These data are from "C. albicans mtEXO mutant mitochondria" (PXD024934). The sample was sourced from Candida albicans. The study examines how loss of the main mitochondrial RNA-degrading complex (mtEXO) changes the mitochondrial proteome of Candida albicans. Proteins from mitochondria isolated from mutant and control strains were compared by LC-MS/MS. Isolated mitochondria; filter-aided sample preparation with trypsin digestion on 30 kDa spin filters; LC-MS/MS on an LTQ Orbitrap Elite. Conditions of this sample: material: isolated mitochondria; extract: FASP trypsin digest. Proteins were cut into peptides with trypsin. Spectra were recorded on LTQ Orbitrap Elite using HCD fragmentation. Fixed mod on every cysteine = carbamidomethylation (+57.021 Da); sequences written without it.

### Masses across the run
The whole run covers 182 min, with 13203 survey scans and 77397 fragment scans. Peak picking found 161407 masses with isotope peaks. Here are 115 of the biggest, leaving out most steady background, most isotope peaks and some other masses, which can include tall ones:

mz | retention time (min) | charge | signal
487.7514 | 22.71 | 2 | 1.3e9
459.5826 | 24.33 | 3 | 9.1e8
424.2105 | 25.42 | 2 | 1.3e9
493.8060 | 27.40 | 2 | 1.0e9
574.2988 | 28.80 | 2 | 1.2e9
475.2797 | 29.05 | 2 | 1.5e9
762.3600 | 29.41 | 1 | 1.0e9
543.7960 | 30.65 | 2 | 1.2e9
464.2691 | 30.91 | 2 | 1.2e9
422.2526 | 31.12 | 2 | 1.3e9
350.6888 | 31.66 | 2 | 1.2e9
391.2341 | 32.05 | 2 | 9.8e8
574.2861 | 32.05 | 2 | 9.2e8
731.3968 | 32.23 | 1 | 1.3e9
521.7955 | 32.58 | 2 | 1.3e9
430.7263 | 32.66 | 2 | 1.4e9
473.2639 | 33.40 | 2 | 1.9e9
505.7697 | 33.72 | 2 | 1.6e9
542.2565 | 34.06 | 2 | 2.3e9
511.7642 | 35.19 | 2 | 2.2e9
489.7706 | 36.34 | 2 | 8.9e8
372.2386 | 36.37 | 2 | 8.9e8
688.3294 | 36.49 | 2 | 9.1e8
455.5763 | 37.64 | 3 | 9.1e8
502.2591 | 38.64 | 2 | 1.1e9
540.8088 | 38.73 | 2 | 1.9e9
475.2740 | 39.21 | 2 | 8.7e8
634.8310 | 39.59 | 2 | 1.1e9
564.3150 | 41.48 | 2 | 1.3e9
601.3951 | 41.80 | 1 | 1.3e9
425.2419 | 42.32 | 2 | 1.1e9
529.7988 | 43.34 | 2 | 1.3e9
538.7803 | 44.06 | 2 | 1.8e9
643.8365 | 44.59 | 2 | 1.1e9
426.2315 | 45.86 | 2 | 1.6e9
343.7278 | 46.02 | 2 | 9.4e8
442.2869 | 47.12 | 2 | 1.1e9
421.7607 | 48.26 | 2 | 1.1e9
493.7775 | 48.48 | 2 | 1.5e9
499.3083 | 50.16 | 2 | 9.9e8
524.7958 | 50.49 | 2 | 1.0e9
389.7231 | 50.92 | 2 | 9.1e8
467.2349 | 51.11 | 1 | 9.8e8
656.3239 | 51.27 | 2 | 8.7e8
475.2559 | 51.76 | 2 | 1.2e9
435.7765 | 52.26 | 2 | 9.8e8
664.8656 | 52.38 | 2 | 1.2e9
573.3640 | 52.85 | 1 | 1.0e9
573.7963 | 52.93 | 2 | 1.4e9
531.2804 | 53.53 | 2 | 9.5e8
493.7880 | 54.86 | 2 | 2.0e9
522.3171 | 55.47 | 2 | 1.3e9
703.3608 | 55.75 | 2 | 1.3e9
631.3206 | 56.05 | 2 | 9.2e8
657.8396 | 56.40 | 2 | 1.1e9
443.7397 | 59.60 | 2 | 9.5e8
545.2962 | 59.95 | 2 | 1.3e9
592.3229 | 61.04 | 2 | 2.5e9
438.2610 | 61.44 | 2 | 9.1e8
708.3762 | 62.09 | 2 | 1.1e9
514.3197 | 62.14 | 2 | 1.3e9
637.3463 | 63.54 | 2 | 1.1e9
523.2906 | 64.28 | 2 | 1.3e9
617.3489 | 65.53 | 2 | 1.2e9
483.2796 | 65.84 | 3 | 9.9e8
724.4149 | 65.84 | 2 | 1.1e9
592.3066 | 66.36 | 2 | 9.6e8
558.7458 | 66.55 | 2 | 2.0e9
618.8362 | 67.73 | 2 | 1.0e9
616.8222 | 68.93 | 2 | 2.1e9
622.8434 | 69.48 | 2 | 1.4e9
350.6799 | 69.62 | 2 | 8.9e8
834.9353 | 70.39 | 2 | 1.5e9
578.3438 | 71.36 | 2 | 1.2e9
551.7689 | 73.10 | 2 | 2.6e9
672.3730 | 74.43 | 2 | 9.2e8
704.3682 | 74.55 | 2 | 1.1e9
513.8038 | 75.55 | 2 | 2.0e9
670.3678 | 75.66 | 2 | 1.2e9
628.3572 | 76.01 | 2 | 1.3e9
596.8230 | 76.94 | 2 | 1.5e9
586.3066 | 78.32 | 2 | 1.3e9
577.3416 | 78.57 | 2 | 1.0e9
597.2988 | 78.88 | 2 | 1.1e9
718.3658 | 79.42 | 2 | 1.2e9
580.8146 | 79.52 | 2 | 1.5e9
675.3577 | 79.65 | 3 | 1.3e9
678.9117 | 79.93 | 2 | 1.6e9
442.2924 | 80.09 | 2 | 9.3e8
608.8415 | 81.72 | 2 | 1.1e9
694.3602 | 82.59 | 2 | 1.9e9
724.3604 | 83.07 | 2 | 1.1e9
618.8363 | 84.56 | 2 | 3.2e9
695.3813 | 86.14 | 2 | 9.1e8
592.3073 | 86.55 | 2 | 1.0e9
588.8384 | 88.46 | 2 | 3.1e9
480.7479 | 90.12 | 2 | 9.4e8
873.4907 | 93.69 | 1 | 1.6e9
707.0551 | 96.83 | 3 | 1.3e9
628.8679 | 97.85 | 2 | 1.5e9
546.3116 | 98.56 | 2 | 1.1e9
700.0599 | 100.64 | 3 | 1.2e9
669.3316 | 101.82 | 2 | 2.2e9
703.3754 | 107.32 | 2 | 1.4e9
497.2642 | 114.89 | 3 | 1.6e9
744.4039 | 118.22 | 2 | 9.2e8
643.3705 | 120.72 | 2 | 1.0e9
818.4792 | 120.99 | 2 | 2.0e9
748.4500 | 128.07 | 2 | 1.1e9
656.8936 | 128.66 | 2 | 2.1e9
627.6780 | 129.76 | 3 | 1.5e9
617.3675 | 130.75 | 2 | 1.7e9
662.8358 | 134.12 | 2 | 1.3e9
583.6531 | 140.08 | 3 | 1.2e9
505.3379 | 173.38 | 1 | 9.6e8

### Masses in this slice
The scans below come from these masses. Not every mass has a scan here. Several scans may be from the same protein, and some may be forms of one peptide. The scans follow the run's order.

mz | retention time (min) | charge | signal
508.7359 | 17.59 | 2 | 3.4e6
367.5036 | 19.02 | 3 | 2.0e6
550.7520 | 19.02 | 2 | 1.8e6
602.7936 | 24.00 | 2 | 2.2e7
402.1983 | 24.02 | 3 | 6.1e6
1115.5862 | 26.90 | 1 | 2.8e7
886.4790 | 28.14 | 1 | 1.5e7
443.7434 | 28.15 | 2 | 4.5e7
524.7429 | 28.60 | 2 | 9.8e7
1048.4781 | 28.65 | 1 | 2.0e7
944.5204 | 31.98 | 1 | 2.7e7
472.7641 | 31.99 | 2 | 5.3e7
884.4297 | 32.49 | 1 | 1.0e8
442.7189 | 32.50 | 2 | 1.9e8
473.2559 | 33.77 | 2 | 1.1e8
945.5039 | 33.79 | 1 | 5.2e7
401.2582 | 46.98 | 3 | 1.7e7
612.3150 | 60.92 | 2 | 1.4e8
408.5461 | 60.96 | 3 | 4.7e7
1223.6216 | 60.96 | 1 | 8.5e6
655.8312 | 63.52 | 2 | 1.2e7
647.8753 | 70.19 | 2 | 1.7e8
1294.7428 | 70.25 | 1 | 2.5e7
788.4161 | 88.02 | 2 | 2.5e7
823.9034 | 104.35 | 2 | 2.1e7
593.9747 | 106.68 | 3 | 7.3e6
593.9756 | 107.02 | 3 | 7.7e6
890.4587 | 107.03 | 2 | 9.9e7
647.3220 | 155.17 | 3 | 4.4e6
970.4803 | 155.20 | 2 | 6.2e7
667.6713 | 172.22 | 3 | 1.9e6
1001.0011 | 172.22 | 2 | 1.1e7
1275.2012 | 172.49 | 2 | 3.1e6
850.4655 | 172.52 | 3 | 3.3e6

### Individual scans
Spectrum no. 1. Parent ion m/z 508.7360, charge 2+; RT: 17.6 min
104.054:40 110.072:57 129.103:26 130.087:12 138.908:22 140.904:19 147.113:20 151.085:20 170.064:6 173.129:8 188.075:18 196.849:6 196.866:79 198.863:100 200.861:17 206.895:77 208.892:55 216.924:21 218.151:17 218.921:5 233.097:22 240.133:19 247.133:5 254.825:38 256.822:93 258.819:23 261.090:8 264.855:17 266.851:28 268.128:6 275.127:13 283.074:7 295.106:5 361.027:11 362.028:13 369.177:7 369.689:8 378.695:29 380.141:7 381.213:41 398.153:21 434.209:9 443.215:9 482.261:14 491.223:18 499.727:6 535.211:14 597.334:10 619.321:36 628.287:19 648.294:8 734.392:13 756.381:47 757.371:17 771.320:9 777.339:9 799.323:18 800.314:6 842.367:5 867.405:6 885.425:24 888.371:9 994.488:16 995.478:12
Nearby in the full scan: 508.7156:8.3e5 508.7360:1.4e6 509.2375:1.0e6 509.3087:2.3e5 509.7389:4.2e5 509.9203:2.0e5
Top hit: MEHHLEAK with a sodium ion in place of a proton (+21.982 Da) (unlocalised), 90%
Source protein: Malate synthase (MLS1, Q5APD2)
Assignments: {"104.05": "immonium M", "110.07": "immonium H", "129.10": "y1-H2O", "130.09": "y1-NH3", "147.11": "y1", "218.15": "y2", "233.10": "a2", "261.09": "b2", "369.18": "y3", "369.69": "y6-H2O++", "378.70": "y6++", "380.14": "b3-H2O", "398.15": "b3", "434.21": "y7-H2O++", "443.22": "y7++", "482.26": "y4", "499.73": "p-H2O++", "535.21": "b4", "619.32": "y5", "648.29": "b5", "756.38": "y6", "799.32": "b6", "885.43": "y7"}

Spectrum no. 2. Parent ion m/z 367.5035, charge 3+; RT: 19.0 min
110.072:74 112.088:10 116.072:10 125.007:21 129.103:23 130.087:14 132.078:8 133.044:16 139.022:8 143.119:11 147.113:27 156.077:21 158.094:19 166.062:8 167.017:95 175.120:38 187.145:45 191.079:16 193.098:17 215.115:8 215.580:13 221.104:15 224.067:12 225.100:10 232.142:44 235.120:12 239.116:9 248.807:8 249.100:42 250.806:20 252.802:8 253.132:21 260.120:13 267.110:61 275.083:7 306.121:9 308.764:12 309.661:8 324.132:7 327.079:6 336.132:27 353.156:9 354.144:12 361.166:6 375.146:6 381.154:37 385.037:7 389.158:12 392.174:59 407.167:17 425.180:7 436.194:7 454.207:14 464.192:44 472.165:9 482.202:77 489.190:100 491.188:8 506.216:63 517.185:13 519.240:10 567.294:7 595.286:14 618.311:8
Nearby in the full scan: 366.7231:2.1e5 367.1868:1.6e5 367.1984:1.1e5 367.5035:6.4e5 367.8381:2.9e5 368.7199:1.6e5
Top hit: EHSAGLNCGR, 99%
Source protein: Malate synthase (MLS1, Q5APD2)
Assignments: {"110.07": "immonium H", "112.09": "immonium R-NH3", "133.04": "immonium C(cam)", "158.09": "y1-NH3", "175.12": "y1", "215.12": "y2-NH3", "225.10": "internal-HS", "232.14": "y2", "239.12": "a2", "249.10": "b2-H2O", "267.11": "b2", "275.08": "internal-NC", "336.13": "b3-H2O", "353.16": "internal-HSAG", "354.14": "b3", "375.15": "y3-NH3", "392.17": "y3", "407.17": "b4-H2O", "425.18": "b4", "454.21": "a5", "464.19": "b5-H2O", "482.20": "b5", "489.19": "y4-NH3", "506.22": "y4", "567.29": "a6", "595.29": "b6"}

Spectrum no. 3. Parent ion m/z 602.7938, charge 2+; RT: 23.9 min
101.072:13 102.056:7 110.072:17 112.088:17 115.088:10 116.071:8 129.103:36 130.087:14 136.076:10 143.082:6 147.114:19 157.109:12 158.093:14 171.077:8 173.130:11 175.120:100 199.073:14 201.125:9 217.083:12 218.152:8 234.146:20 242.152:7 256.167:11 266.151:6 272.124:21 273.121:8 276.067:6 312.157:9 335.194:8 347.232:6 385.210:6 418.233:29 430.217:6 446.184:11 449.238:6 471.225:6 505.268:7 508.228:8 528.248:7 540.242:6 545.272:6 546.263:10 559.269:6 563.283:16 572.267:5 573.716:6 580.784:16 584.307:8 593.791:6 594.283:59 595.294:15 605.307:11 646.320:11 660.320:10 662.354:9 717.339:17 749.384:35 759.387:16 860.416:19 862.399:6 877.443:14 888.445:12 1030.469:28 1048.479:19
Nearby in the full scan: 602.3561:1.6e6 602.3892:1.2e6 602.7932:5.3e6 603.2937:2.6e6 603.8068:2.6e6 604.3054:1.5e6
Top hit: RCEITGPTDR, 99%
Source protein: Malate synthase (MLS1, Q5APD2)
Assignments: {"102.06": "immonium E", "112.09": "immonium R-NH3", "157.11": "y1-H2O", "158.09": "y1-NH3", "175.12": "y1", "273.12": "y2-NH3", "446.18": "b3", "471.23": "y4-NH3", "528.25": "y5-NH3", "545.27": "y5", "559.27": "b4", "593.79": "p-H2O++", "594.28": "p-NH3++", "646.32": "y6", "660.32": "b5", "717.34": "b6", "888.45": "y8", "1030.47": "b9", "1048.48": "y9"}

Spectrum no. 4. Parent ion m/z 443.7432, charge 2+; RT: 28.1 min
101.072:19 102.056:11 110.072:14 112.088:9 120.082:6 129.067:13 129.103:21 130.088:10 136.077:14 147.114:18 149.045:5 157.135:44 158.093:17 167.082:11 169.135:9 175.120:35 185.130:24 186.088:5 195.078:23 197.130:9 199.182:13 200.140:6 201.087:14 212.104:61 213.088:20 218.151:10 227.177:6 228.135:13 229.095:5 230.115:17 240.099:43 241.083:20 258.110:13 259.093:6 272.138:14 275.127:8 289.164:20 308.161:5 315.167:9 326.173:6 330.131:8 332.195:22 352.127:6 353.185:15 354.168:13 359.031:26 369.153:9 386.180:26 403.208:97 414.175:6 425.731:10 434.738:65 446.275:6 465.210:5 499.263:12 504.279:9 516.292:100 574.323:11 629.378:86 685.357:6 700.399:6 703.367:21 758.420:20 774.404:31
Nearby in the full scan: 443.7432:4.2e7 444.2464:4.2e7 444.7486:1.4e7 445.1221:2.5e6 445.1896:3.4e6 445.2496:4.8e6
Top hit: QELLNNR, 99%
Source protein: Malate synthase (MLS1, Q5APD2)
Assignments: {"101.07": "a1", "102.06": "immonium E", "112.09": "immonium R-NH3", "158.09": "y1-NH3", "175.12": "y1", "199.18": "internal-LL-CO", "200.14": "internal-LN-CO", "227.18": "internal-LL", "228.14": "internal-LN", "229.10": "internal-NN", "230.12": "a2", "240.10": "b2-H2O", "241.08": "b2-NH3", "258.11": "b2", "272.14": "y2-NH3", "289.16": "y2", "353.19": "b3-H2O", "354.17": "b3-NH3", "386.18": "y3-NH3", "403.21": "y3", "434.74": "p-H2O++", "499.26": "y4-NH3", "516.29": "y4", "629.38": "y5", "758.42": "y6"}

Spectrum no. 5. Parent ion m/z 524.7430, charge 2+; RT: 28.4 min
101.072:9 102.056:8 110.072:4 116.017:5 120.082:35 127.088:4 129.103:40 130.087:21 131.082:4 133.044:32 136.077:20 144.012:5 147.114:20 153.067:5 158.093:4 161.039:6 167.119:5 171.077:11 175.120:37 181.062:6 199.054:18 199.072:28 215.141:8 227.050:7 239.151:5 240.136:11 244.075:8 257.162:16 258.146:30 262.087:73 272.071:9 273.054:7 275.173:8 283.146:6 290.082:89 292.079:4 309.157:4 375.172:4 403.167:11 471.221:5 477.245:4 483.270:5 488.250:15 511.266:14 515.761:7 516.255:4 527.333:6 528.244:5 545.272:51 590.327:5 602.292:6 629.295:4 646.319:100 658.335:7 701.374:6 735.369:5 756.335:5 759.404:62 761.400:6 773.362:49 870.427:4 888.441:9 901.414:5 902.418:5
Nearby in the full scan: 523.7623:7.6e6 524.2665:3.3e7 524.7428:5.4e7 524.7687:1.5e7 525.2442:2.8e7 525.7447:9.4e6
Against scan 3, this peptide measures about 156.10 Da lighter. Shared peaks include that scan's y1, y5, y6 and y8. Moved by the same mass: that scan's b3 to 290.08 (b2 here), b4 to 403.17 (b3 here).
Top hit: CEITGPTDR, 99%
Source protein: Malate synthase (MLS1, Q5APD2)
Assignments: {"102.06": "immonium E", "133.04": "a1", "158.09": "y1-NH3", "175.12": "y1", "215.14": "internal-IT", "262.09": "a2", "272.07": "b2-H2O", "290.08": "b2", "375.17": "a3", "403.17": "b3", "471.22": "y4-NH3", "488.25": "y4", "528.24": "y5-NH3", "545.27": "y5", "629.30": "y6-NH3", "646.32": "y6", "759.40": "y7", "888.44": "y8"}

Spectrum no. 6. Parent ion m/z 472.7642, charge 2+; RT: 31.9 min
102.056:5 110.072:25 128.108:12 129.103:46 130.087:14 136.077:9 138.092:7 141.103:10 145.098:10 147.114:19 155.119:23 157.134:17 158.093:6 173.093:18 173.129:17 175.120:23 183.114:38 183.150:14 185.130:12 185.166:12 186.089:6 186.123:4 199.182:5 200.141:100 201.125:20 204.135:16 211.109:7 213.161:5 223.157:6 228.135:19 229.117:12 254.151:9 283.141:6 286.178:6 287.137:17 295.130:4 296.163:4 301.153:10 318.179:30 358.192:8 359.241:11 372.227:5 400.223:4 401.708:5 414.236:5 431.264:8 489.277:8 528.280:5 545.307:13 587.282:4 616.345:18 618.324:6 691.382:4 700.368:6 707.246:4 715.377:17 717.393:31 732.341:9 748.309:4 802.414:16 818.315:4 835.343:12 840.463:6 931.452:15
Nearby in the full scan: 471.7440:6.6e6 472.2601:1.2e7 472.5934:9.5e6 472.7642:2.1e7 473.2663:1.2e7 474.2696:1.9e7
Top hit: NLTANINGK, 99%
Source protein: Malate synthase (MLS1, Q5APD2)
Assignments: {"129.10": "y1-H2O", "130.09": "y1-NH3", "147.11": "y1", "186.12": "y2-H2O", "200.14": "a2", "204.14": "y2", "211.11": "b2-NH3", "228.14": "b2", "286.18": "internal-LTA", "287.14": "internal-TAN", "301.15": "y3-NH3", "318.18": "y3", "372.23": "a4", "400.22": "b4", "414.24": "y4-NH3", "431.26": "y4", "528.28": "y5-NH3", "545.31": "y5", "616.35": "y6", "700.37": "y7-NH3", "717.39": "y7"}

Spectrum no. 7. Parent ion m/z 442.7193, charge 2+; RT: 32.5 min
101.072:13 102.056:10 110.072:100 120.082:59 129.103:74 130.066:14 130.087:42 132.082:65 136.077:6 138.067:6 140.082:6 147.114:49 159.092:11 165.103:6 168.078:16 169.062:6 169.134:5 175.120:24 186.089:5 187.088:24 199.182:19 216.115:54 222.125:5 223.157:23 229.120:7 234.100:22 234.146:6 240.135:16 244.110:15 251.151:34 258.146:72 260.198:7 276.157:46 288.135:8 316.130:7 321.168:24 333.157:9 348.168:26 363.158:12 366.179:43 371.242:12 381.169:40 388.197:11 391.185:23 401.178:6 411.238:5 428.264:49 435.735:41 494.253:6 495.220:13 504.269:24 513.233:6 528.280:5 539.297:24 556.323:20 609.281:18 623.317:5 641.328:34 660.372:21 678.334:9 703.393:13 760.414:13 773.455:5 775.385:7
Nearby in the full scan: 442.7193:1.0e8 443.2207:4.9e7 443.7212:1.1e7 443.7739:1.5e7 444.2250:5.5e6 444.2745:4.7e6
Top hit: GWHLDEK, 99%
Source protein: Malate synthase (MLS1, Q5APD2)
Assignments: {"102.06": "immonium E", "110.07": "immonium H", "129.10": "y1-H2O", "130.09": "y1-NH3", "147.11": "y1", "159.09": "immonium W", "216.12": "a2", "223.16": "internal-HL-CO", "229.12": "internal-LD", "244.11": "b2", "251.15": "internal-HL", "258.15": "y2-H2O", "276.16": "y2", "321.17": "y5++", "363.16": "b3-H2O", "366.18": "internal-HLD", "381.17": "b3", "391.19": "y3", "494.25": "b4", "495.22": "internal-HLDE", "504.27": "y4", "609.28": "b5", "623.32": "y5-H2O", "641.33": "y5"}

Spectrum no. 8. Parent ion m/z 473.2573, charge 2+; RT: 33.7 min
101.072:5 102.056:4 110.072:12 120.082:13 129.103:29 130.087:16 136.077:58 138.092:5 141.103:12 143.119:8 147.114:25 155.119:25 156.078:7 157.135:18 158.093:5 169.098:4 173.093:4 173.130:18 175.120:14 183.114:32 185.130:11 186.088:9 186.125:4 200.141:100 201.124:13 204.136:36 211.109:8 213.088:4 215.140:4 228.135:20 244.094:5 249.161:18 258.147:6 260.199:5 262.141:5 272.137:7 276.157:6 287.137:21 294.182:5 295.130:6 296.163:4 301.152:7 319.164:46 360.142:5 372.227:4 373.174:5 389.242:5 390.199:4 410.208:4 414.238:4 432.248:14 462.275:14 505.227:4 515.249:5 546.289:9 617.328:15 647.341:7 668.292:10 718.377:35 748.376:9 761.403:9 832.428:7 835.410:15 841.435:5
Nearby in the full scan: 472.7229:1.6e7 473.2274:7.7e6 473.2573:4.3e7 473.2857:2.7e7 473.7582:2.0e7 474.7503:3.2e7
Against scan 6, this peptide measures about 0.99 Da heavier. Shared peaks include scan 6's b2, y1 and y2. Moved by the same mass: that scan's y3 to 319.16, y4 to 432.25, y5 to 546.29, y6 to 617.33, y7 to 718.38.
Top hit: NLTANIN[Deamidated]GK, 99%
Source protein: Malate synthase (MLS1, Q5APD2)
Assignments: {"129.10": "y1-H2O", "130.09": "y1-NH3", "147.11": "y1", "186.13": "y2-H2O", "200.14": "a2", "204.14": "y2", "211.11": "b2-NH3", "228.14": "b2", "287.14": "internal-TAN", "301.15": "y3-H2O", "319.16": "y3", "414.24": "y4-H2O", "432.25": "y4", "546.29": "y5", "617.33": "y6", "718.38": "y7"}

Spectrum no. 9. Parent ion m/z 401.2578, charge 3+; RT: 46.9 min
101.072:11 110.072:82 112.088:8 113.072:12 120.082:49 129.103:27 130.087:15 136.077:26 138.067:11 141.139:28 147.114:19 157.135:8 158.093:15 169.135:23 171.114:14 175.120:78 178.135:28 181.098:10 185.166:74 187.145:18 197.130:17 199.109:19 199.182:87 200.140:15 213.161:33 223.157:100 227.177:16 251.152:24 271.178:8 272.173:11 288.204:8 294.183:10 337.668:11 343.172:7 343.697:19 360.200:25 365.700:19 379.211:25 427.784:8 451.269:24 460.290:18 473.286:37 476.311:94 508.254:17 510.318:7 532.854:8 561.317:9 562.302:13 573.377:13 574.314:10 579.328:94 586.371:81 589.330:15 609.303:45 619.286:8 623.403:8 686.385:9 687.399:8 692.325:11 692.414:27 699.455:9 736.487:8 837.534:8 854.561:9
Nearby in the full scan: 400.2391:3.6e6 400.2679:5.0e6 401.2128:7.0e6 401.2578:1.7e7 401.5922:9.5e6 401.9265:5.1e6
Top hit: HIPTLIVRPR, 99%
Source protein: Malate synthase (MLS1, Q5APD2)
Assignments: {"110.07": "immonium H", "112.09": "immonium R-NH3", "158.09": "y1-NH3", "175.12": "y1", "223.16": "a2", "251.15": "b2", "272.17": "y2", "427.78": "y7++", "476.31": "y8++", "510.32": "y4-NH3", "532.85": "y9++", "623.40": "y5-NH3", "736.49": "y6-NH3", "837.53": "y7-NH3", "854.56": "y7"}

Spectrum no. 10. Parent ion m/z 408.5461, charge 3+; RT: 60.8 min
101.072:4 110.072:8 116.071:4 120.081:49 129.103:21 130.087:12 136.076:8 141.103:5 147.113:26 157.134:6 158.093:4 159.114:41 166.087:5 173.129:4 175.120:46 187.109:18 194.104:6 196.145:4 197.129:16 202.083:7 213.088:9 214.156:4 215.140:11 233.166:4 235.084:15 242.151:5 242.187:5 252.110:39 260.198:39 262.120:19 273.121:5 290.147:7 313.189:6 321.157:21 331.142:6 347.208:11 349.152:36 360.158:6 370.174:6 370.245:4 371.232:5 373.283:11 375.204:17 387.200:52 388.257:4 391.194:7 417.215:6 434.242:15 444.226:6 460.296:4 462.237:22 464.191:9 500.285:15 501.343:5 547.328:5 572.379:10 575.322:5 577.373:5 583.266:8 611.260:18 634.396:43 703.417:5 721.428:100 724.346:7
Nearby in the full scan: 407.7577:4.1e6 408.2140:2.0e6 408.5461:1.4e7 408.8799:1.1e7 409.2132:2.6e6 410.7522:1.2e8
Top hit: NHPDFILPDR, 99%
Source protein: Malate synthase (MLS1, Q5APD2)
Assignments: {"110.07": "immonium H", "120.08": "immonium F", "158.09": "y1-NH3", "175.12": "y1", "194.10": "y3++", "235.08": "b2-NH3", "252.11": "b2", "273.12": "y2-NH3", "290.15": "y2", "360.16": "internal-PDF", "370.17": "y3-NH3", "387.20": "y3", "464.19": "b4", "500.29": "y4", "583.27": "a5", "611.26": "b5", "724.35": "b6"}

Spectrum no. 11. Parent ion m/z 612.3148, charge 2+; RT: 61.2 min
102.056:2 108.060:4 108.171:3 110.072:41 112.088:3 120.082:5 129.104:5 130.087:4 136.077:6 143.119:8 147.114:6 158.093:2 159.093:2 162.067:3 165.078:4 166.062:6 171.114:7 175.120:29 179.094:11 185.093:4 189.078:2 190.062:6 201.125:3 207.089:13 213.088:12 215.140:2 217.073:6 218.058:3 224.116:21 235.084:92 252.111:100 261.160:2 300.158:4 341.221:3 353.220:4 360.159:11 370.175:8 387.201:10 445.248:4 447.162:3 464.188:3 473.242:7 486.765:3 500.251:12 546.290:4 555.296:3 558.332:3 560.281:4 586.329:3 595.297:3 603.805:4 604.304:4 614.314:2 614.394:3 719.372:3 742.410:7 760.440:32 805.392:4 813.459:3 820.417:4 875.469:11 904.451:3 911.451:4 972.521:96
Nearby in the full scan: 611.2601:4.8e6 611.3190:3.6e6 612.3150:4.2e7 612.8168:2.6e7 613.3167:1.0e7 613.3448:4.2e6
The same neutral mass as scan 10, at another charge and at about the same time. Recurring here: scan 10's b2, b4, y1 and y3.
Top hit: NHPDFILPDR, 99%
Source protein: Malate synthase (MLS1, Q5APD2)
Assignments: {"110.07": "immonium H", "112.09": "immonium R-NH3", "120.08": "immonium F", "158.09": "y1-NH3", "175.12": "y1", "185.09": "internal-PD-CO", "213.09": "internal-PD", "224.12": "a2", "235.08": "b2-NH3", "252.11": "b2", "261.16": "internal-FI", "360.16": "internal-PDF", "370.18": "y3-NH3", "387.20": "y3", "447.16": "b4-NH3", "464.19": "b4", "473.24": "internal-PDFI", "486.77": "y8++", "546.29": "y9-H2O++", "555.30": "y9++", "586.33": "internal-PDFIL", "603.81": "p-NH3++", "604.30": "p-NH3++ isotope", "760.44": "y6", "875.47": "y7", "972.52": "y8"}

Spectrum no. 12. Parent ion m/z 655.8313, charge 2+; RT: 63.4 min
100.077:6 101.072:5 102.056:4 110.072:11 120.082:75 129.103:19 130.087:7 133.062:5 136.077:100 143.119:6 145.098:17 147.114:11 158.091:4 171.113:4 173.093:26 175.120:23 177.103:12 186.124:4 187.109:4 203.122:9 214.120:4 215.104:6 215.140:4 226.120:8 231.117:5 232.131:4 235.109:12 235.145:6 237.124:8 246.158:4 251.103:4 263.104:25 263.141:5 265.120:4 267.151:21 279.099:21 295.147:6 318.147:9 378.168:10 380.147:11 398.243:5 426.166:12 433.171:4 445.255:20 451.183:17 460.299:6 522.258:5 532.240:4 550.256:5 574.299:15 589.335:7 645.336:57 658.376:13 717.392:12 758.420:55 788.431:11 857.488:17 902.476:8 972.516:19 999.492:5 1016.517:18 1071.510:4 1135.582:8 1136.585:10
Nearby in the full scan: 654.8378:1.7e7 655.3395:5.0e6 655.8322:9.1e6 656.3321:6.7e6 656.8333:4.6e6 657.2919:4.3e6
Top hit: FFNNAQETLAR, 98%
Source protein: Malate synthase (MLS1, Q5APD2)
Assignments: {"101.07": "immonium Q", "102.06": "immonium E", "120.08": "immonium F", "158.09": "y1-NH3", "175.12": "y1", "246.16": "y2", "267.15": "a2", "295.15": "b2", "589.34": "y5", "717.39": "y6", "788.43": "y7", "902.48": "y8", "999.49": "y9-NH3", "1016.52": "y9"}

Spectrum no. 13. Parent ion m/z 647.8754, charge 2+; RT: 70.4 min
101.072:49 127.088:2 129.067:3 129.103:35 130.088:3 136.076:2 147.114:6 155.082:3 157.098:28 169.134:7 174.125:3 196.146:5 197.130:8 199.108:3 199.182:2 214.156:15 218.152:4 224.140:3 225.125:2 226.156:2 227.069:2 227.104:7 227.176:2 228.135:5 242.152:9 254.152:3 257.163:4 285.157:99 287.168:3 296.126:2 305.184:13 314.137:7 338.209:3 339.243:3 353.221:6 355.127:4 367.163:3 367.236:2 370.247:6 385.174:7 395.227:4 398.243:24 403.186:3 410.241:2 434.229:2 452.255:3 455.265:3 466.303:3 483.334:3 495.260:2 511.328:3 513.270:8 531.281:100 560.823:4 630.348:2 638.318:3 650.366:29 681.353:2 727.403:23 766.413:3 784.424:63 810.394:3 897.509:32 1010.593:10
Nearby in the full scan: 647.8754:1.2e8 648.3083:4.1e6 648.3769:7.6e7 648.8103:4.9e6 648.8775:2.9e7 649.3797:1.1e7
Top hit: GVQILGPVPESAK, 99%
Source protein: Malate synthase (MLS1, Q5APD2)
Assignments: {"101.07": "immonium Q", "127.09": "internal-GP-CO", "129.10": "a2", "130.09": "y1-NH3", "147.11": "y1", "155.08": "internal-GP", "157.10": "b2", "169.13": "internal-PV-CO", "197.13": "internal-PV", "199.11": "internal-PE-CO", "199.18": "internal-IL-CO", "214.16": "internal-QI-CO", "218.15": "y2", "227.10": "internal-PE", "227.18": "internal-IL", "228.14": "internal-VQ", "242.15": "internal-QI", "254.15": "internal-GPV", "257.16": "a3", "285.16": "b3", "296.13": "internal-PES-H2O", "305.18": "y3", "314.14": "internal-PES", "367.24": "internal-LGPV", "370.25": "a4", "385.17": "internal-PESA", "398.24": "b4", "434.23": "y4", "483.33": "a5", "511.33": "b5", "513.27": "y5-H2O", "531.28": "y5", "560.82": "y11-H2O++", "630.35": "y6", "727.40": "y7", "766.41": "y8-H2O", "784.42": "y8", "897.51": "y9", "1010.59": "y10"}

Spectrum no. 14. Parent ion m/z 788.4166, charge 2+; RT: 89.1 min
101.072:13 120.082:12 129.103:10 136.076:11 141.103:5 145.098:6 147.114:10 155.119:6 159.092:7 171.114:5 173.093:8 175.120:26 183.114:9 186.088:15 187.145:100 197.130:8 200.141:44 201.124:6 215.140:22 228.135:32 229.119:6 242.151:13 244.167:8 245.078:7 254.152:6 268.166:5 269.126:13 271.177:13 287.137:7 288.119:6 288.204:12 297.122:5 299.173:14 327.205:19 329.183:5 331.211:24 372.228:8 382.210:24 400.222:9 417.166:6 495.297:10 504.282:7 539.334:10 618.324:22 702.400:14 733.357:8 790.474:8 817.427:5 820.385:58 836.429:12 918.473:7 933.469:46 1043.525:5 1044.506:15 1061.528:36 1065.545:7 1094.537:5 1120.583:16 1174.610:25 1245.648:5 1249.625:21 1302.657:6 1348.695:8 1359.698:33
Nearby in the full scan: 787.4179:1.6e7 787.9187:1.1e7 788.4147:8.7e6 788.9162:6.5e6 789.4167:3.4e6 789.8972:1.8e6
Top hit: NLVEGQVNLYDGVR, 99%
Source protein: Malate synthase (MLS1, Q5APD2)
Assignments: {"101.07": "immonium Q", "136.08": "immonium Y", "175.12": "y1", "200.14": "a2", "228.14": "b2", "327.21": "b3", "331.21": "y3", "836.43": "y7", "918.47": "y8-NH3", "1120.58": "y10", "1249.63": "y11", "1348.70": "y12"}
Probable second peptide in the scan: TIGGALQISDNSELR (2+, m/z 787.42): b2 215.14, y2 288.20, b4 329.18, b5 400.22, y4 504.28, y5 618.32, y6 733.36, y7 820.39, y8 933.47, y9 1061.53, y10 1174.61, y11 1245.65, y13 1359.70

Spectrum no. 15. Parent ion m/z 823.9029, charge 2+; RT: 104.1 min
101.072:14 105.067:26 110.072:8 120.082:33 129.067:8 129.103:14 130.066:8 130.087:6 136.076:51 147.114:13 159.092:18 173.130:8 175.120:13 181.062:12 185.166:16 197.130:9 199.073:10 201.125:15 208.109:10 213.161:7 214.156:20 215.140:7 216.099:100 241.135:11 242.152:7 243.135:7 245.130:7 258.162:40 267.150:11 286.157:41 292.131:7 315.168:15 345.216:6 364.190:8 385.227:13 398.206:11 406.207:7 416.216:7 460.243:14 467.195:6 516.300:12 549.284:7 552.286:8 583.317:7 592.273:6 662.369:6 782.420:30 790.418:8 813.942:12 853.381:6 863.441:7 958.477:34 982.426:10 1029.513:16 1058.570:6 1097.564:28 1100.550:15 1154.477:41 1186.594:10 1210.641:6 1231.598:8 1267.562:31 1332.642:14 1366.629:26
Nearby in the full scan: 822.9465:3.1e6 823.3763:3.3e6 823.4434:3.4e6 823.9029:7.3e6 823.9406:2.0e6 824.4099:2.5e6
Top hit: SQVTMAAPFMSSYVK, 99%
Source protein: Malate synthase (MLS1, Q5APD2)
Assignments: {"101.07": "immonium Q", "120.08": "immonium F", "129.10": "y1-H2O", "130.09": "y1-NH3", "136.08": "immonium Y", "147.11": "y1", "199.07": "b2-NH3", "216.10": "b2", "315.17": "b3", "398.21": "b4-H2O", "416.22": "b4", "583.32": "y5", "958.48": "y8", "1029.51": "y9", "1100.55": "y10", "1231.60": "y11", "1332.64": "y12"}

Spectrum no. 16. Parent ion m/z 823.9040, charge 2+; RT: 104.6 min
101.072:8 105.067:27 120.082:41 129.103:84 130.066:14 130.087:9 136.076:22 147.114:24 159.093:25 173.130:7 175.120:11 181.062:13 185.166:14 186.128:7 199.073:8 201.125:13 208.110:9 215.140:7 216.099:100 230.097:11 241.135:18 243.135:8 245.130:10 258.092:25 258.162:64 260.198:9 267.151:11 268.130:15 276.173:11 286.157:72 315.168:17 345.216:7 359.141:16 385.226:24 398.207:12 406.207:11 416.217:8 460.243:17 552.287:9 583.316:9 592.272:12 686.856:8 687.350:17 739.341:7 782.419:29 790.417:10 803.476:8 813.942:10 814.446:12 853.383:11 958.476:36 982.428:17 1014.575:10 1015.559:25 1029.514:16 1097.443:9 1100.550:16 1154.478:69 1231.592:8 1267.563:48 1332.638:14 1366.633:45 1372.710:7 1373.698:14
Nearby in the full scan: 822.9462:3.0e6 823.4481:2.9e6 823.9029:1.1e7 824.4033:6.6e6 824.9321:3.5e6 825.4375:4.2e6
Same precursor as scan 15. Recurring here: that scan's b4, y1, y5, y8, y9, y10, y11 and y12.
Top hit: SQVTMAAPFMSSYVK, 99%
Source protein: Malate synthase (MLS1, Q5APD2)
Assignments: {"101.07": "immonium Q", "120.08": "immonium F", "129.10": "y1-H2O", "130.09": "y1-NH3", "136.08": "immonium Y", "147.11": "y1", "199.07": "b2-NH3", "216.10": "b2", "315.17": "b3", "398.21": "b4-H2O", "416.22": "b4", "583.32": "y5", "958.48": "y8", "1029.51": "y9", "1100.55": "y10", "1231.59": "y11", "1332.64": "y12"}

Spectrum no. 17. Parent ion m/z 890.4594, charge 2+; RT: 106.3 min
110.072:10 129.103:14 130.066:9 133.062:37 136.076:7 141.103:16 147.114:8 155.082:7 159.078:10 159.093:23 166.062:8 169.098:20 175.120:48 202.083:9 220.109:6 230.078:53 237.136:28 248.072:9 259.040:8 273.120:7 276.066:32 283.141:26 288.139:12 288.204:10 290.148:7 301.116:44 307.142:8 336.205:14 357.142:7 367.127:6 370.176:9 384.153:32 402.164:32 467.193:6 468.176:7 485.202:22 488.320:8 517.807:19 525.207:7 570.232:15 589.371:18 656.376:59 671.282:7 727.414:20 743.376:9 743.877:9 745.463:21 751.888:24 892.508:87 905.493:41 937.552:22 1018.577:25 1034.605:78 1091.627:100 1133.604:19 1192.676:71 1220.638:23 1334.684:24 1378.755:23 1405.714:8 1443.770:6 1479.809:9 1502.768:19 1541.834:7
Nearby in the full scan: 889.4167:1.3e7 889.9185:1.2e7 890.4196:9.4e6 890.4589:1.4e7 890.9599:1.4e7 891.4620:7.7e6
Top hit: NDATWTGPPLAPGLVDR, 99%
Source protein: Malate synthase (MLS1, Q5APD2)
Assignments: {"141.10": "internal-AP-CO", "155.08": "internal-GP", "159.08": "internal-TG", "159.09": "immonium W", "169.10": "internal-AP", "175.12": "y1", "202.08": "a2", "230.08": "b2", "273.12": "a3", "288.14": "internal-TW", "290.15": "y2", "301.12": "b3", "384.15": "b4-H2O", "402.16": "b4", "517.81": "y10++", "570.23": "b5-H2O", "656.38": "y6", "671.28": "b6-H2O", "727.41": "y7", "937.55": "y9", "1034.61": "y10", "1091.63": "y11", "1192.68": "y12", "1378.76": "y13", "1479.81": "y14"}

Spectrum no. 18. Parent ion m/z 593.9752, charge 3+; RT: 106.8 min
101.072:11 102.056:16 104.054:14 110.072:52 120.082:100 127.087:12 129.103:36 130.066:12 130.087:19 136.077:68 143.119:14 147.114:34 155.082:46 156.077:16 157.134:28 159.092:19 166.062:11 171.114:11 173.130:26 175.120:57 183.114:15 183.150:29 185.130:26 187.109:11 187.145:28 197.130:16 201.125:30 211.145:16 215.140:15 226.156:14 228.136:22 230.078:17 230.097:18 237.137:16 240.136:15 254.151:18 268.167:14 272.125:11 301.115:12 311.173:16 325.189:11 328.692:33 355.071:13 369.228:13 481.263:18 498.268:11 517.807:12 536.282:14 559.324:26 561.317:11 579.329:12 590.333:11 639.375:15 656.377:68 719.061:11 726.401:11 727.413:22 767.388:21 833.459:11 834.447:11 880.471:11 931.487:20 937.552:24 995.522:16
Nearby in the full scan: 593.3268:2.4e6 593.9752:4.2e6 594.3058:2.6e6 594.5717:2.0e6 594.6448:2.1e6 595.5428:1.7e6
The same neutral mass as scan 17, at another charge and at about the same time. Shared peaks include that scan's b2, b3, y1, y6, y7, y9 and y10++.
Top hit: NDATWTGPPLAPGLVDR, 99%
Source protein: Malate synthase (MLS1, Q5APD2)
Assignments: {"159.09": "immonium W", "175.12": "y1", "230.08": "b2", "268.17": "internal-PGL", "301.12": "b3", "328.69": "y6++", "517.81": "y10++", "559.32": "y5", "656.38": "y6", "727.41": "y7", "937.55": "y9"}

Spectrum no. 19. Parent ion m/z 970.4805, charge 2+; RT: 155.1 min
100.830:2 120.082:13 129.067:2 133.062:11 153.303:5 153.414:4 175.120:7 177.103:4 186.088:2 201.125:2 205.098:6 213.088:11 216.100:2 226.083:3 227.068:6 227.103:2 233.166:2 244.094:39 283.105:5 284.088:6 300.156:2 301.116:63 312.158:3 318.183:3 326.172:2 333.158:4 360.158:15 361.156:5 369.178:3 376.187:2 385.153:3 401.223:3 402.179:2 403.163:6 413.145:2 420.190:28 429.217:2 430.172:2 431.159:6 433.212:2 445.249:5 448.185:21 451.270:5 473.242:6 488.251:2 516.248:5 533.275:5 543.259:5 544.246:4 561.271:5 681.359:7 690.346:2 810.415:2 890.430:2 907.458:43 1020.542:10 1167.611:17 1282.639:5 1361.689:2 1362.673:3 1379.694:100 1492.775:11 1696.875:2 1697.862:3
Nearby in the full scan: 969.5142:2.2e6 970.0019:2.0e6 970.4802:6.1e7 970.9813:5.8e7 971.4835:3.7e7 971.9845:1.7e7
Top hit: DQGFLPDFLPETEYIR, 99%
Source protein: Malate synthase (MLS1, Q5APD2)
Assignments: {"120.08": "immonium F", "175.12": "y1", "177.10": "internal-GF-CO", "186.09": "internal-QG", "205.10": "internal-GF", "213.09": "internal-PD", "216.10": "a2", "226.08": "b2-H2O", "227.07": "b2-NH3", "227.10": "internal-PE", "244.09": "b2", "283.11": "b3-H2O", "284.09": "b3-NH3", "301.12": "b3", "318.18": "internal-GFL", "326.17": "internal-LPD", "333.16": "internal-QGF", "360.16": "internal-PDF", "376.19": "internal-DFL", "420.19": "a4", "430.17": "b4-H2O", "431.16": "b4-NH3", "448.19": "b4", "451.27": "y3", "473.24": "internal-FLPD", "533.28": "a5", "543.26": "b5-H2O", "544.25": "b5-NH3", "561.27": "b5", "681.36": "y5", "690.35": "y11++", "890.43": "y7-NH3", "907.46": "y7", "1020.54": "y8", "1167.61": "y9", "1282.64": "y10", "1361.69": "y11-H2O", "1362.67": "y11-NH3", "1379.69": "y11", "1492.78": "y12", "1696.88": "y14"}

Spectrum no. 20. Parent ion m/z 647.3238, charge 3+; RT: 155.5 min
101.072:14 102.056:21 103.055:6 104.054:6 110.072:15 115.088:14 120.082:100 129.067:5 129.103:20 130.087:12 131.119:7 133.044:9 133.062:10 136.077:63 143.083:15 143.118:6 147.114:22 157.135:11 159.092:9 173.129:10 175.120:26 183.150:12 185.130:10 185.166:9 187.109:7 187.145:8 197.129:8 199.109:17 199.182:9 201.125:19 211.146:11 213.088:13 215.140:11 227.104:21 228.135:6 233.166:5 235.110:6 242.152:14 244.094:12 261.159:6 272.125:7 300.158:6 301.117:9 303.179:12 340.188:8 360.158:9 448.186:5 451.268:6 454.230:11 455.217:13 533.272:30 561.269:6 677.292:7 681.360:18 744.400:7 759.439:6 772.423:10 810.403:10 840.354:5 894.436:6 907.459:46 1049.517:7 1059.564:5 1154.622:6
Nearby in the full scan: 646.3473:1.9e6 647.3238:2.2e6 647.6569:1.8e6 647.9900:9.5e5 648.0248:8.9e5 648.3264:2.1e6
The same neutral mass as scan 19, in a different charge state and at about the same time. The peaks in common include scan 19's b2, b3, b4, b5, y1, y3, y5 and y7.
Top hit: DQGFLPDFLPETEYIR, 99%
Source protein: Malate synthase (MLS1, Q5APD2)
Assignments: {"101.07": "immonium Q", "102.06": "immonium E", "120.08": "immonium F", "136.08": "immonium Y", "175.12": "y1", "244.09": "b2", "301.12": "b3", "340.19": "internal-LPE", "360.16": "internal-PDF", "448.19": "b4", "451.27": "y3", "454.23": "y7++", "533.27": "a5", "561.27": "b5", "681.36": "y5", "810.40": "y6", "907.46": "y7"}

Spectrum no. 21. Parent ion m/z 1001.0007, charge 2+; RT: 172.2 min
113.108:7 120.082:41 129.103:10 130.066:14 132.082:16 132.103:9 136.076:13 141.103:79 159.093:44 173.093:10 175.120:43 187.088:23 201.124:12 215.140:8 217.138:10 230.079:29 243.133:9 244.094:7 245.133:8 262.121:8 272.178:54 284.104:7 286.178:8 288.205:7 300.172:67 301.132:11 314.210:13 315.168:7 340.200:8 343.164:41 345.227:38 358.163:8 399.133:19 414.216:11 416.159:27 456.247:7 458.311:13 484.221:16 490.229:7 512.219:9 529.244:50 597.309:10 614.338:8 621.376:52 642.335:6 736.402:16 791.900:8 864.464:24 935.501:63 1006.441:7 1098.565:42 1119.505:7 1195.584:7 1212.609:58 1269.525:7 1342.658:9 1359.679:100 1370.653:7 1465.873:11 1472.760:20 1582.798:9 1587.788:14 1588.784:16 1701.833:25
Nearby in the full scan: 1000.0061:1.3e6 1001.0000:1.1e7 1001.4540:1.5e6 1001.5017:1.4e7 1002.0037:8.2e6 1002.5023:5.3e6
Top hit: LWNDIFNYAQDYIGLR, 99%
Source protein: Malate synthase (MLS1, Q5APD2)
Assignments: {"120.08": "immonium F", "136.08": "immonium Y", "159.09": "immonium W", "175.12": "y1", "230.08": "internal-ND", "244.09": "internal-QD", "262.12": "internal-FN", "272.18": "a2", "288.21": "y2", "300.17": "b2", "301.13": "internal-WN", "343.16": "internal-NDI", "345.23": "y3", "414.22": "b3", "416.16": "internal-WND", "458.31": "y4", "490.23": "internal-NDIF", "512.22": "b4-NH3", "529.24": "b4", "614.34": "a5", "621.38": "y5", "642.34": "b5", "736.40": "y6", "864.46": "y7", "935.50": "y8", "1098.57": "y9", "1195.58": "y10-NH3", "1212.61": "y10", "1342.66": "y11-NH3", "1359.68": "y11", "1472.76": "y12", "1587.79": "y13", "1588.78": "y13 isotope", "1701.83": "y14"}

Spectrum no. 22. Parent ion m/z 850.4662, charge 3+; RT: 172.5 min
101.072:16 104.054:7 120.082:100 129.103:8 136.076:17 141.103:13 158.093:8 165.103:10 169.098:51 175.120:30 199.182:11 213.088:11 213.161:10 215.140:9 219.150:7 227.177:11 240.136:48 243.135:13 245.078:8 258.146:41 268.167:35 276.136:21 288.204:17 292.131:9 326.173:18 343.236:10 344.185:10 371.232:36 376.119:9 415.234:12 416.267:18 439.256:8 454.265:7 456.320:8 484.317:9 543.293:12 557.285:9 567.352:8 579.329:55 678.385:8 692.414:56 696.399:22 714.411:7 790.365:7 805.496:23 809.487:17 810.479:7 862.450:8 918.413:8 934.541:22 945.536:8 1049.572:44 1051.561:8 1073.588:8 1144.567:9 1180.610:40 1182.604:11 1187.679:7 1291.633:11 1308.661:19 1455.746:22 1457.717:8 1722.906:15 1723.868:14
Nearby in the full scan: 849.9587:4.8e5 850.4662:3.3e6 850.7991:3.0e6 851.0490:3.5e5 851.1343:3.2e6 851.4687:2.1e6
Top hit: ASVLIETIPAVFQMDEIIYQLR, 99%
Source protein: Malate synthase (MLS1, Q5APD2)
Assignments: {"101.07": "immonium Q", "104.05": "immonium M", "120.08": "immonium F", "136.08": "immonium Y", "141.10": "internal-PA-CO", "158.09": "y1-NH3", "169.10": "internal-PA", "175.12": "y1", "199.18": "internal-LI-CO", "213.16": "internal-VL", "215.14": "internal-TI", "227.18": "internal-LI", "240.14": "b3-H2O", "243.14": "internal-IE", "245.08": "internal-DE", "258.15": "b3", "268.17": "internal-PAV", "276.14": "internal-FQ", "288.20": "y2", "292.13": "internal-YQ", "326.17": "internal-IET-H2O", "343.24": "a4", "344.19": "internal-IET", "371.23": "b4", "376.12": "internal-MDE", "415.23": "internal-PAVF", "416.27": "y3", "456.32": "a5", "484.32": "b5", "543.29": "internal-PAVFQ", "579.33": "y4", "692.41": "y5", "696.40": "b7-H2O", "714.41": "b7", "805.50": "y6", "809.49": "b8-H2O", "934.54": "y7", "1049.57": "y8", "1180.61": "y9", "1291.63": "y10-NH3", "1308.66": "y10", "1455.75": "y11", "1722.91": "y14"}

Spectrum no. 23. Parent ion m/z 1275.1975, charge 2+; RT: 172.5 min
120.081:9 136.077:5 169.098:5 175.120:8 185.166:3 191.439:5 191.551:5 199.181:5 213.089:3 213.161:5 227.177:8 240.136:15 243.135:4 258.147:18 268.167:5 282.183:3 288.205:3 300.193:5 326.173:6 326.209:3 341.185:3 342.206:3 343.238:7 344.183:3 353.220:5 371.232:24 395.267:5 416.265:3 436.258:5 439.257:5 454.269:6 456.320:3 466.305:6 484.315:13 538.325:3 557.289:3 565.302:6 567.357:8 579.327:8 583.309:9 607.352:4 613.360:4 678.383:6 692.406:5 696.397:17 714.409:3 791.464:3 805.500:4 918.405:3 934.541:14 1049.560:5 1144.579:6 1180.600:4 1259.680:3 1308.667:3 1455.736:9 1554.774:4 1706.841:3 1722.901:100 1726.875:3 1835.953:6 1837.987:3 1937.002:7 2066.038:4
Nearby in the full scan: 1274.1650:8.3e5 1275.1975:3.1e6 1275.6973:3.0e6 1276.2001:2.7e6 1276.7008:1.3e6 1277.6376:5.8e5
Same neutral mass as scan 22, in a different charge state and at about the same time. The peaks in common include scan 22's y5, y6, y7, y8, y9, y10, y11 and y14.
Top hit: ASVLIETIPAVFQMDEIIYQLR, 99%
Source protein: Malate synthase (MLS1, Q5APD2)
Assignments: {"120.08": "immonium F", "136.08": "immonium Y", "169.10": "internal-PA", "175.12": "y1", "185.17": "internal-VL-CO", "199.18": "internal-LI-CO", "213.16": "internal-VL", "227.18": "internal-LI", "240.14": "b3-H2O", "243.14": "internal-IE", "258.15": "b3", "268.17": "internal-PAV", "282.18": "internal-IPA", "288.21": "y2", "300.19": "internal-SVL", "326.17": "internal-IET-H2O", "343.24": "a4", "344.18": "internal-IET", "353.22": "b4-H2O", "371.23": "b4", "416.27": "y3", "456.32": "a5", "466.31": "b5-H2O", "484.32": "b5", "579.33": "y4", "613.36": "b6", "692.41": "y5", "696.40": "b7-H2O", "714.41": "b7", "805.50": "y6", "934.54": "y7", "1049.56": "y8", "1180.60": "y9", "1308.67": "y10", "1455.74": "y11", "1554.77": "y12", "1722.90": "y14", "1726.88": "b16-H2O", "1835.95": "y15", "1937.00": "y16", "2066.04": "y17"}

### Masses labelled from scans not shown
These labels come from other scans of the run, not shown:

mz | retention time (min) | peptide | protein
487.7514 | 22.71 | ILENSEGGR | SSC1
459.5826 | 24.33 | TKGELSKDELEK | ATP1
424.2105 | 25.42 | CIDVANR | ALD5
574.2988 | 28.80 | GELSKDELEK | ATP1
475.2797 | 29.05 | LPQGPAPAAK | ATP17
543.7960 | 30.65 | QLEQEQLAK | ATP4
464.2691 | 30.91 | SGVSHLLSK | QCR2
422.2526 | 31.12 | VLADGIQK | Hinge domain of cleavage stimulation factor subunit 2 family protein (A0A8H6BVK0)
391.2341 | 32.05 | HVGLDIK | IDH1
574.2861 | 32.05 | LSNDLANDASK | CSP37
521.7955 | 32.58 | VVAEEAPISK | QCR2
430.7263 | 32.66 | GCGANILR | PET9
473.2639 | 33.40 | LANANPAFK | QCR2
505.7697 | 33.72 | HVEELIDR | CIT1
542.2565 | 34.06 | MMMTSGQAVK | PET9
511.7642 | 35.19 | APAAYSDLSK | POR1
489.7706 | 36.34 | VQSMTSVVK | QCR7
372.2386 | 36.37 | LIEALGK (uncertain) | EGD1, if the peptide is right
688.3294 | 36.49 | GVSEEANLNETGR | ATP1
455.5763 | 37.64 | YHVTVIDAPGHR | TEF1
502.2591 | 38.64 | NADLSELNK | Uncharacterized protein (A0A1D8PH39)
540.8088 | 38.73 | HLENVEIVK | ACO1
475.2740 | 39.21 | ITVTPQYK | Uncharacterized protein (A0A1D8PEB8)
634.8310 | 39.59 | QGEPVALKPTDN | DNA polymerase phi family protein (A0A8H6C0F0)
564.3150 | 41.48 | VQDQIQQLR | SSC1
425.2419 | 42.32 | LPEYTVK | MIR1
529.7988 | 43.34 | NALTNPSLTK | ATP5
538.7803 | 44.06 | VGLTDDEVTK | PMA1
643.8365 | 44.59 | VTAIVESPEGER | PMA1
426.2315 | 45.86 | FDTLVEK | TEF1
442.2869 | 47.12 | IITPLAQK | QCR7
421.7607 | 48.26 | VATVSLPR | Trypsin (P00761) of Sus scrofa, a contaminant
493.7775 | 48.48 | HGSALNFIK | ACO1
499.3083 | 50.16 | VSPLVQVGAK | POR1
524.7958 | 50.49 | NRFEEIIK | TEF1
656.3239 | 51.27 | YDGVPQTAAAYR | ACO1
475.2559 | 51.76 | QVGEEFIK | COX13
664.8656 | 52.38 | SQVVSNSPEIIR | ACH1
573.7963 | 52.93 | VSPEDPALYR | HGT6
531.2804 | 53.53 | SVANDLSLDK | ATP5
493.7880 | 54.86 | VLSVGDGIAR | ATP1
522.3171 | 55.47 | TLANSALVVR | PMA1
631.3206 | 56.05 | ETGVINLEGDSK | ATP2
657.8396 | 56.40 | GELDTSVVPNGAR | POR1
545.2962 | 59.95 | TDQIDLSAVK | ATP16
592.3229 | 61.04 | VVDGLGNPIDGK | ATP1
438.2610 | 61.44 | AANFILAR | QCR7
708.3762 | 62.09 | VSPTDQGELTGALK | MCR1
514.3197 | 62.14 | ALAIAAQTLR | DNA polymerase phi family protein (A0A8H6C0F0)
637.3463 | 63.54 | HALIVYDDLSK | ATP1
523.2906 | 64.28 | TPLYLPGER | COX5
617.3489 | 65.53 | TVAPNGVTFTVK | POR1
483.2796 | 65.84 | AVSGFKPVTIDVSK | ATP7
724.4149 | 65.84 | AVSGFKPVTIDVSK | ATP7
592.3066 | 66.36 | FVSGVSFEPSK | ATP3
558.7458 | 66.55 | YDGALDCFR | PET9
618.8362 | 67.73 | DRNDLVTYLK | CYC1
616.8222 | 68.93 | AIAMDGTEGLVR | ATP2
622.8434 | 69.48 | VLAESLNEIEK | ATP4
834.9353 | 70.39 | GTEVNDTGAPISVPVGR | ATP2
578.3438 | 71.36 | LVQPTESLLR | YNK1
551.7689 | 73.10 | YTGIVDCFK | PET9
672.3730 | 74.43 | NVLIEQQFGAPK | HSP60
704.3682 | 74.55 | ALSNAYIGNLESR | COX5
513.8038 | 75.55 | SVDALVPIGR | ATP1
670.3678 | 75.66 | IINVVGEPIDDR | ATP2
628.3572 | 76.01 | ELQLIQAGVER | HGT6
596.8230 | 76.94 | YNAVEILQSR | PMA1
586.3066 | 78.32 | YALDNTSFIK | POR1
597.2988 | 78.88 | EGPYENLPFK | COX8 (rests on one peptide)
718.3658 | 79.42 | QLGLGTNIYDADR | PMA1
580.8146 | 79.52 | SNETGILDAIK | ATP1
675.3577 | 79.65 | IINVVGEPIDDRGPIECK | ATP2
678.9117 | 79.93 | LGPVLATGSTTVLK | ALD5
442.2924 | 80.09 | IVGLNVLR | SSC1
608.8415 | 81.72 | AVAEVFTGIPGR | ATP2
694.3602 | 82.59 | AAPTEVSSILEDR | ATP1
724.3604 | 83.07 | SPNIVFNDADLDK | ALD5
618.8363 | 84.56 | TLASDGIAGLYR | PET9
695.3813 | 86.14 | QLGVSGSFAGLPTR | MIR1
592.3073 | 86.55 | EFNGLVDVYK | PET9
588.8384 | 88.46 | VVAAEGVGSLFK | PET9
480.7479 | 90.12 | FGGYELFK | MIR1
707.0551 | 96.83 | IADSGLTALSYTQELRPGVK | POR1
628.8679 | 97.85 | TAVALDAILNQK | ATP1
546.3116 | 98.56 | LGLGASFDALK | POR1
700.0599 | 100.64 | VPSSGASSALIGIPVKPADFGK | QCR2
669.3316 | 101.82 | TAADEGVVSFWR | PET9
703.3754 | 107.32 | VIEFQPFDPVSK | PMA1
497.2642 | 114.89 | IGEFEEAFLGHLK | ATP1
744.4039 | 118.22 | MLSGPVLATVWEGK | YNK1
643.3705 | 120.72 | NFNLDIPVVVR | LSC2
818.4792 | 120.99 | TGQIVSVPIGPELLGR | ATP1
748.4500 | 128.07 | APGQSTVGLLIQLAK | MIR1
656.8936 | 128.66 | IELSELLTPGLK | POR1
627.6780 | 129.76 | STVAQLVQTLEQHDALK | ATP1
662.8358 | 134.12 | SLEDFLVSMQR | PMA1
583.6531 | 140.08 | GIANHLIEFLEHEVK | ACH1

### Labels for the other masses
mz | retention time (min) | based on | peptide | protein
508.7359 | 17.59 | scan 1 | MEHHLEAK and a sodium ion in place of a proton (+21.982 Da), position not fixed by the fragments | MLS1
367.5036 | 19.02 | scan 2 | EHSAGLNCGR | MLS1
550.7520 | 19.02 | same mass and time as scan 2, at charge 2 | EHSAGLNCGR | MLS1
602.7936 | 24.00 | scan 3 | RCEITGPTDR | MLS1
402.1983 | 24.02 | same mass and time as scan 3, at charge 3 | RCEITGPTDR | MLS1
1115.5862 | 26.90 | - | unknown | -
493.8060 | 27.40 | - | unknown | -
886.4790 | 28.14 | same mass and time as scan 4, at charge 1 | QELLNNR | MLS1
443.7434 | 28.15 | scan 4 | QELLNNR | MLS1
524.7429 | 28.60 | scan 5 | CEITGPTDR | MLS1
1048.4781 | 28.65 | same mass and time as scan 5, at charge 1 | CEITGPTDR | MLS1
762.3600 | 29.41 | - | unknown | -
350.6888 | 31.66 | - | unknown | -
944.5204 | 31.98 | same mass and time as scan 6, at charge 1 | NLTANINGK | MLS1
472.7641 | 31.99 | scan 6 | NLTANINGK | MLS1
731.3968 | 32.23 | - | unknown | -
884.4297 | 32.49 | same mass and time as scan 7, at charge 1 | GWHLDEK | MLS1
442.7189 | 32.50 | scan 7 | GWHLDEK | MLS1
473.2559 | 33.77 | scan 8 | NLTANIN[Deamidated]GK | MLS1
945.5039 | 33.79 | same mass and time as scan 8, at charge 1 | NLTANIN[Deamidated]GK | MLS1
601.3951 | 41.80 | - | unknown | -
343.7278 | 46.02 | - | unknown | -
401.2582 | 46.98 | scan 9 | HIPTLIVRPR | MLS1
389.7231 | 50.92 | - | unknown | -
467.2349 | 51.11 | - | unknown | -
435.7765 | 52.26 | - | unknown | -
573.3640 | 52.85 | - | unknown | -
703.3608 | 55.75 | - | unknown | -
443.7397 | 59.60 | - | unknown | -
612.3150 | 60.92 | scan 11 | NHPDFILPDR | MLS1
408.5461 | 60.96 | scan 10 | NHPDFILPDR | MLS1
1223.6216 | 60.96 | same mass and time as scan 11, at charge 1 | NHPDFILPDR | MLS1
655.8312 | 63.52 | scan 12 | FFNNAQETLAR | MLS1
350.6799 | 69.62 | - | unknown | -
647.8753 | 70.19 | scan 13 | GVQILGPVPESAK | MLS1
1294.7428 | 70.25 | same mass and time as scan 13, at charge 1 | GVQILGPVPESAK | MLS1
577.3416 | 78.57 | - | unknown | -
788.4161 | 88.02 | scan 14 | NLVEGQVNLYDGVR | MLS1
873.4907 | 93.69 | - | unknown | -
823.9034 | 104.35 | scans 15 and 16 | SQVTMAAPFMSSYVK | MLS1
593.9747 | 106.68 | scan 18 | NDATWTGPPLAPGLVDR | MLS1
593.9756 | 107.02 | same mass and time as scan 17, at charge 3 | NDATWTGPPLAPGLVDR | MLS1
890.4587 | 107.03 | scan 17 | NDATWTGPPLAPGLVDR | MLS1
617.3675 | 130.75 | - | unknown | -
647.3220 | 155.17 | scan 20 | DQGFLPDFLPETEYIR | MLS1
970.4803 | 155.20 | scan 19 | DQGFLPDFLPETEYIR | MLS1
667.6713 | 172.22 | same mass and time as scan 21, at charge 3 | LWNDIFNYAQDYIGLR | MLS1
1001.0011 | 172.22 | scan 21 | LWNDIFNYAQDYIGLR | MLS1
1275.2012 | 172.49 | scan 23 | ASVLIETIPAVFQMDEIIYQLR | MLS1
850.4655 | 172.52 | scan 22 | ASVLIETIPAVFQMDEIIYQLR | MLS1
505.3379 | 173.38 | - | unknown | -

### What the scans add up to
- Scans 1, 2, 3, 4, 5, 6, 7, 8, 9, 10, 11, 12, 13, 14, 15, 16, 17, 18, 19, 20, 21, 22 and 23: 17 peptides of Malate synthase (MLS1, Q5APD2). These scans cover residues 14-26, 49-55, 63-105, 133-146, 148-156, 167-183, 203-213, 224-247, 253-284 and 297-321 of its 551 residues.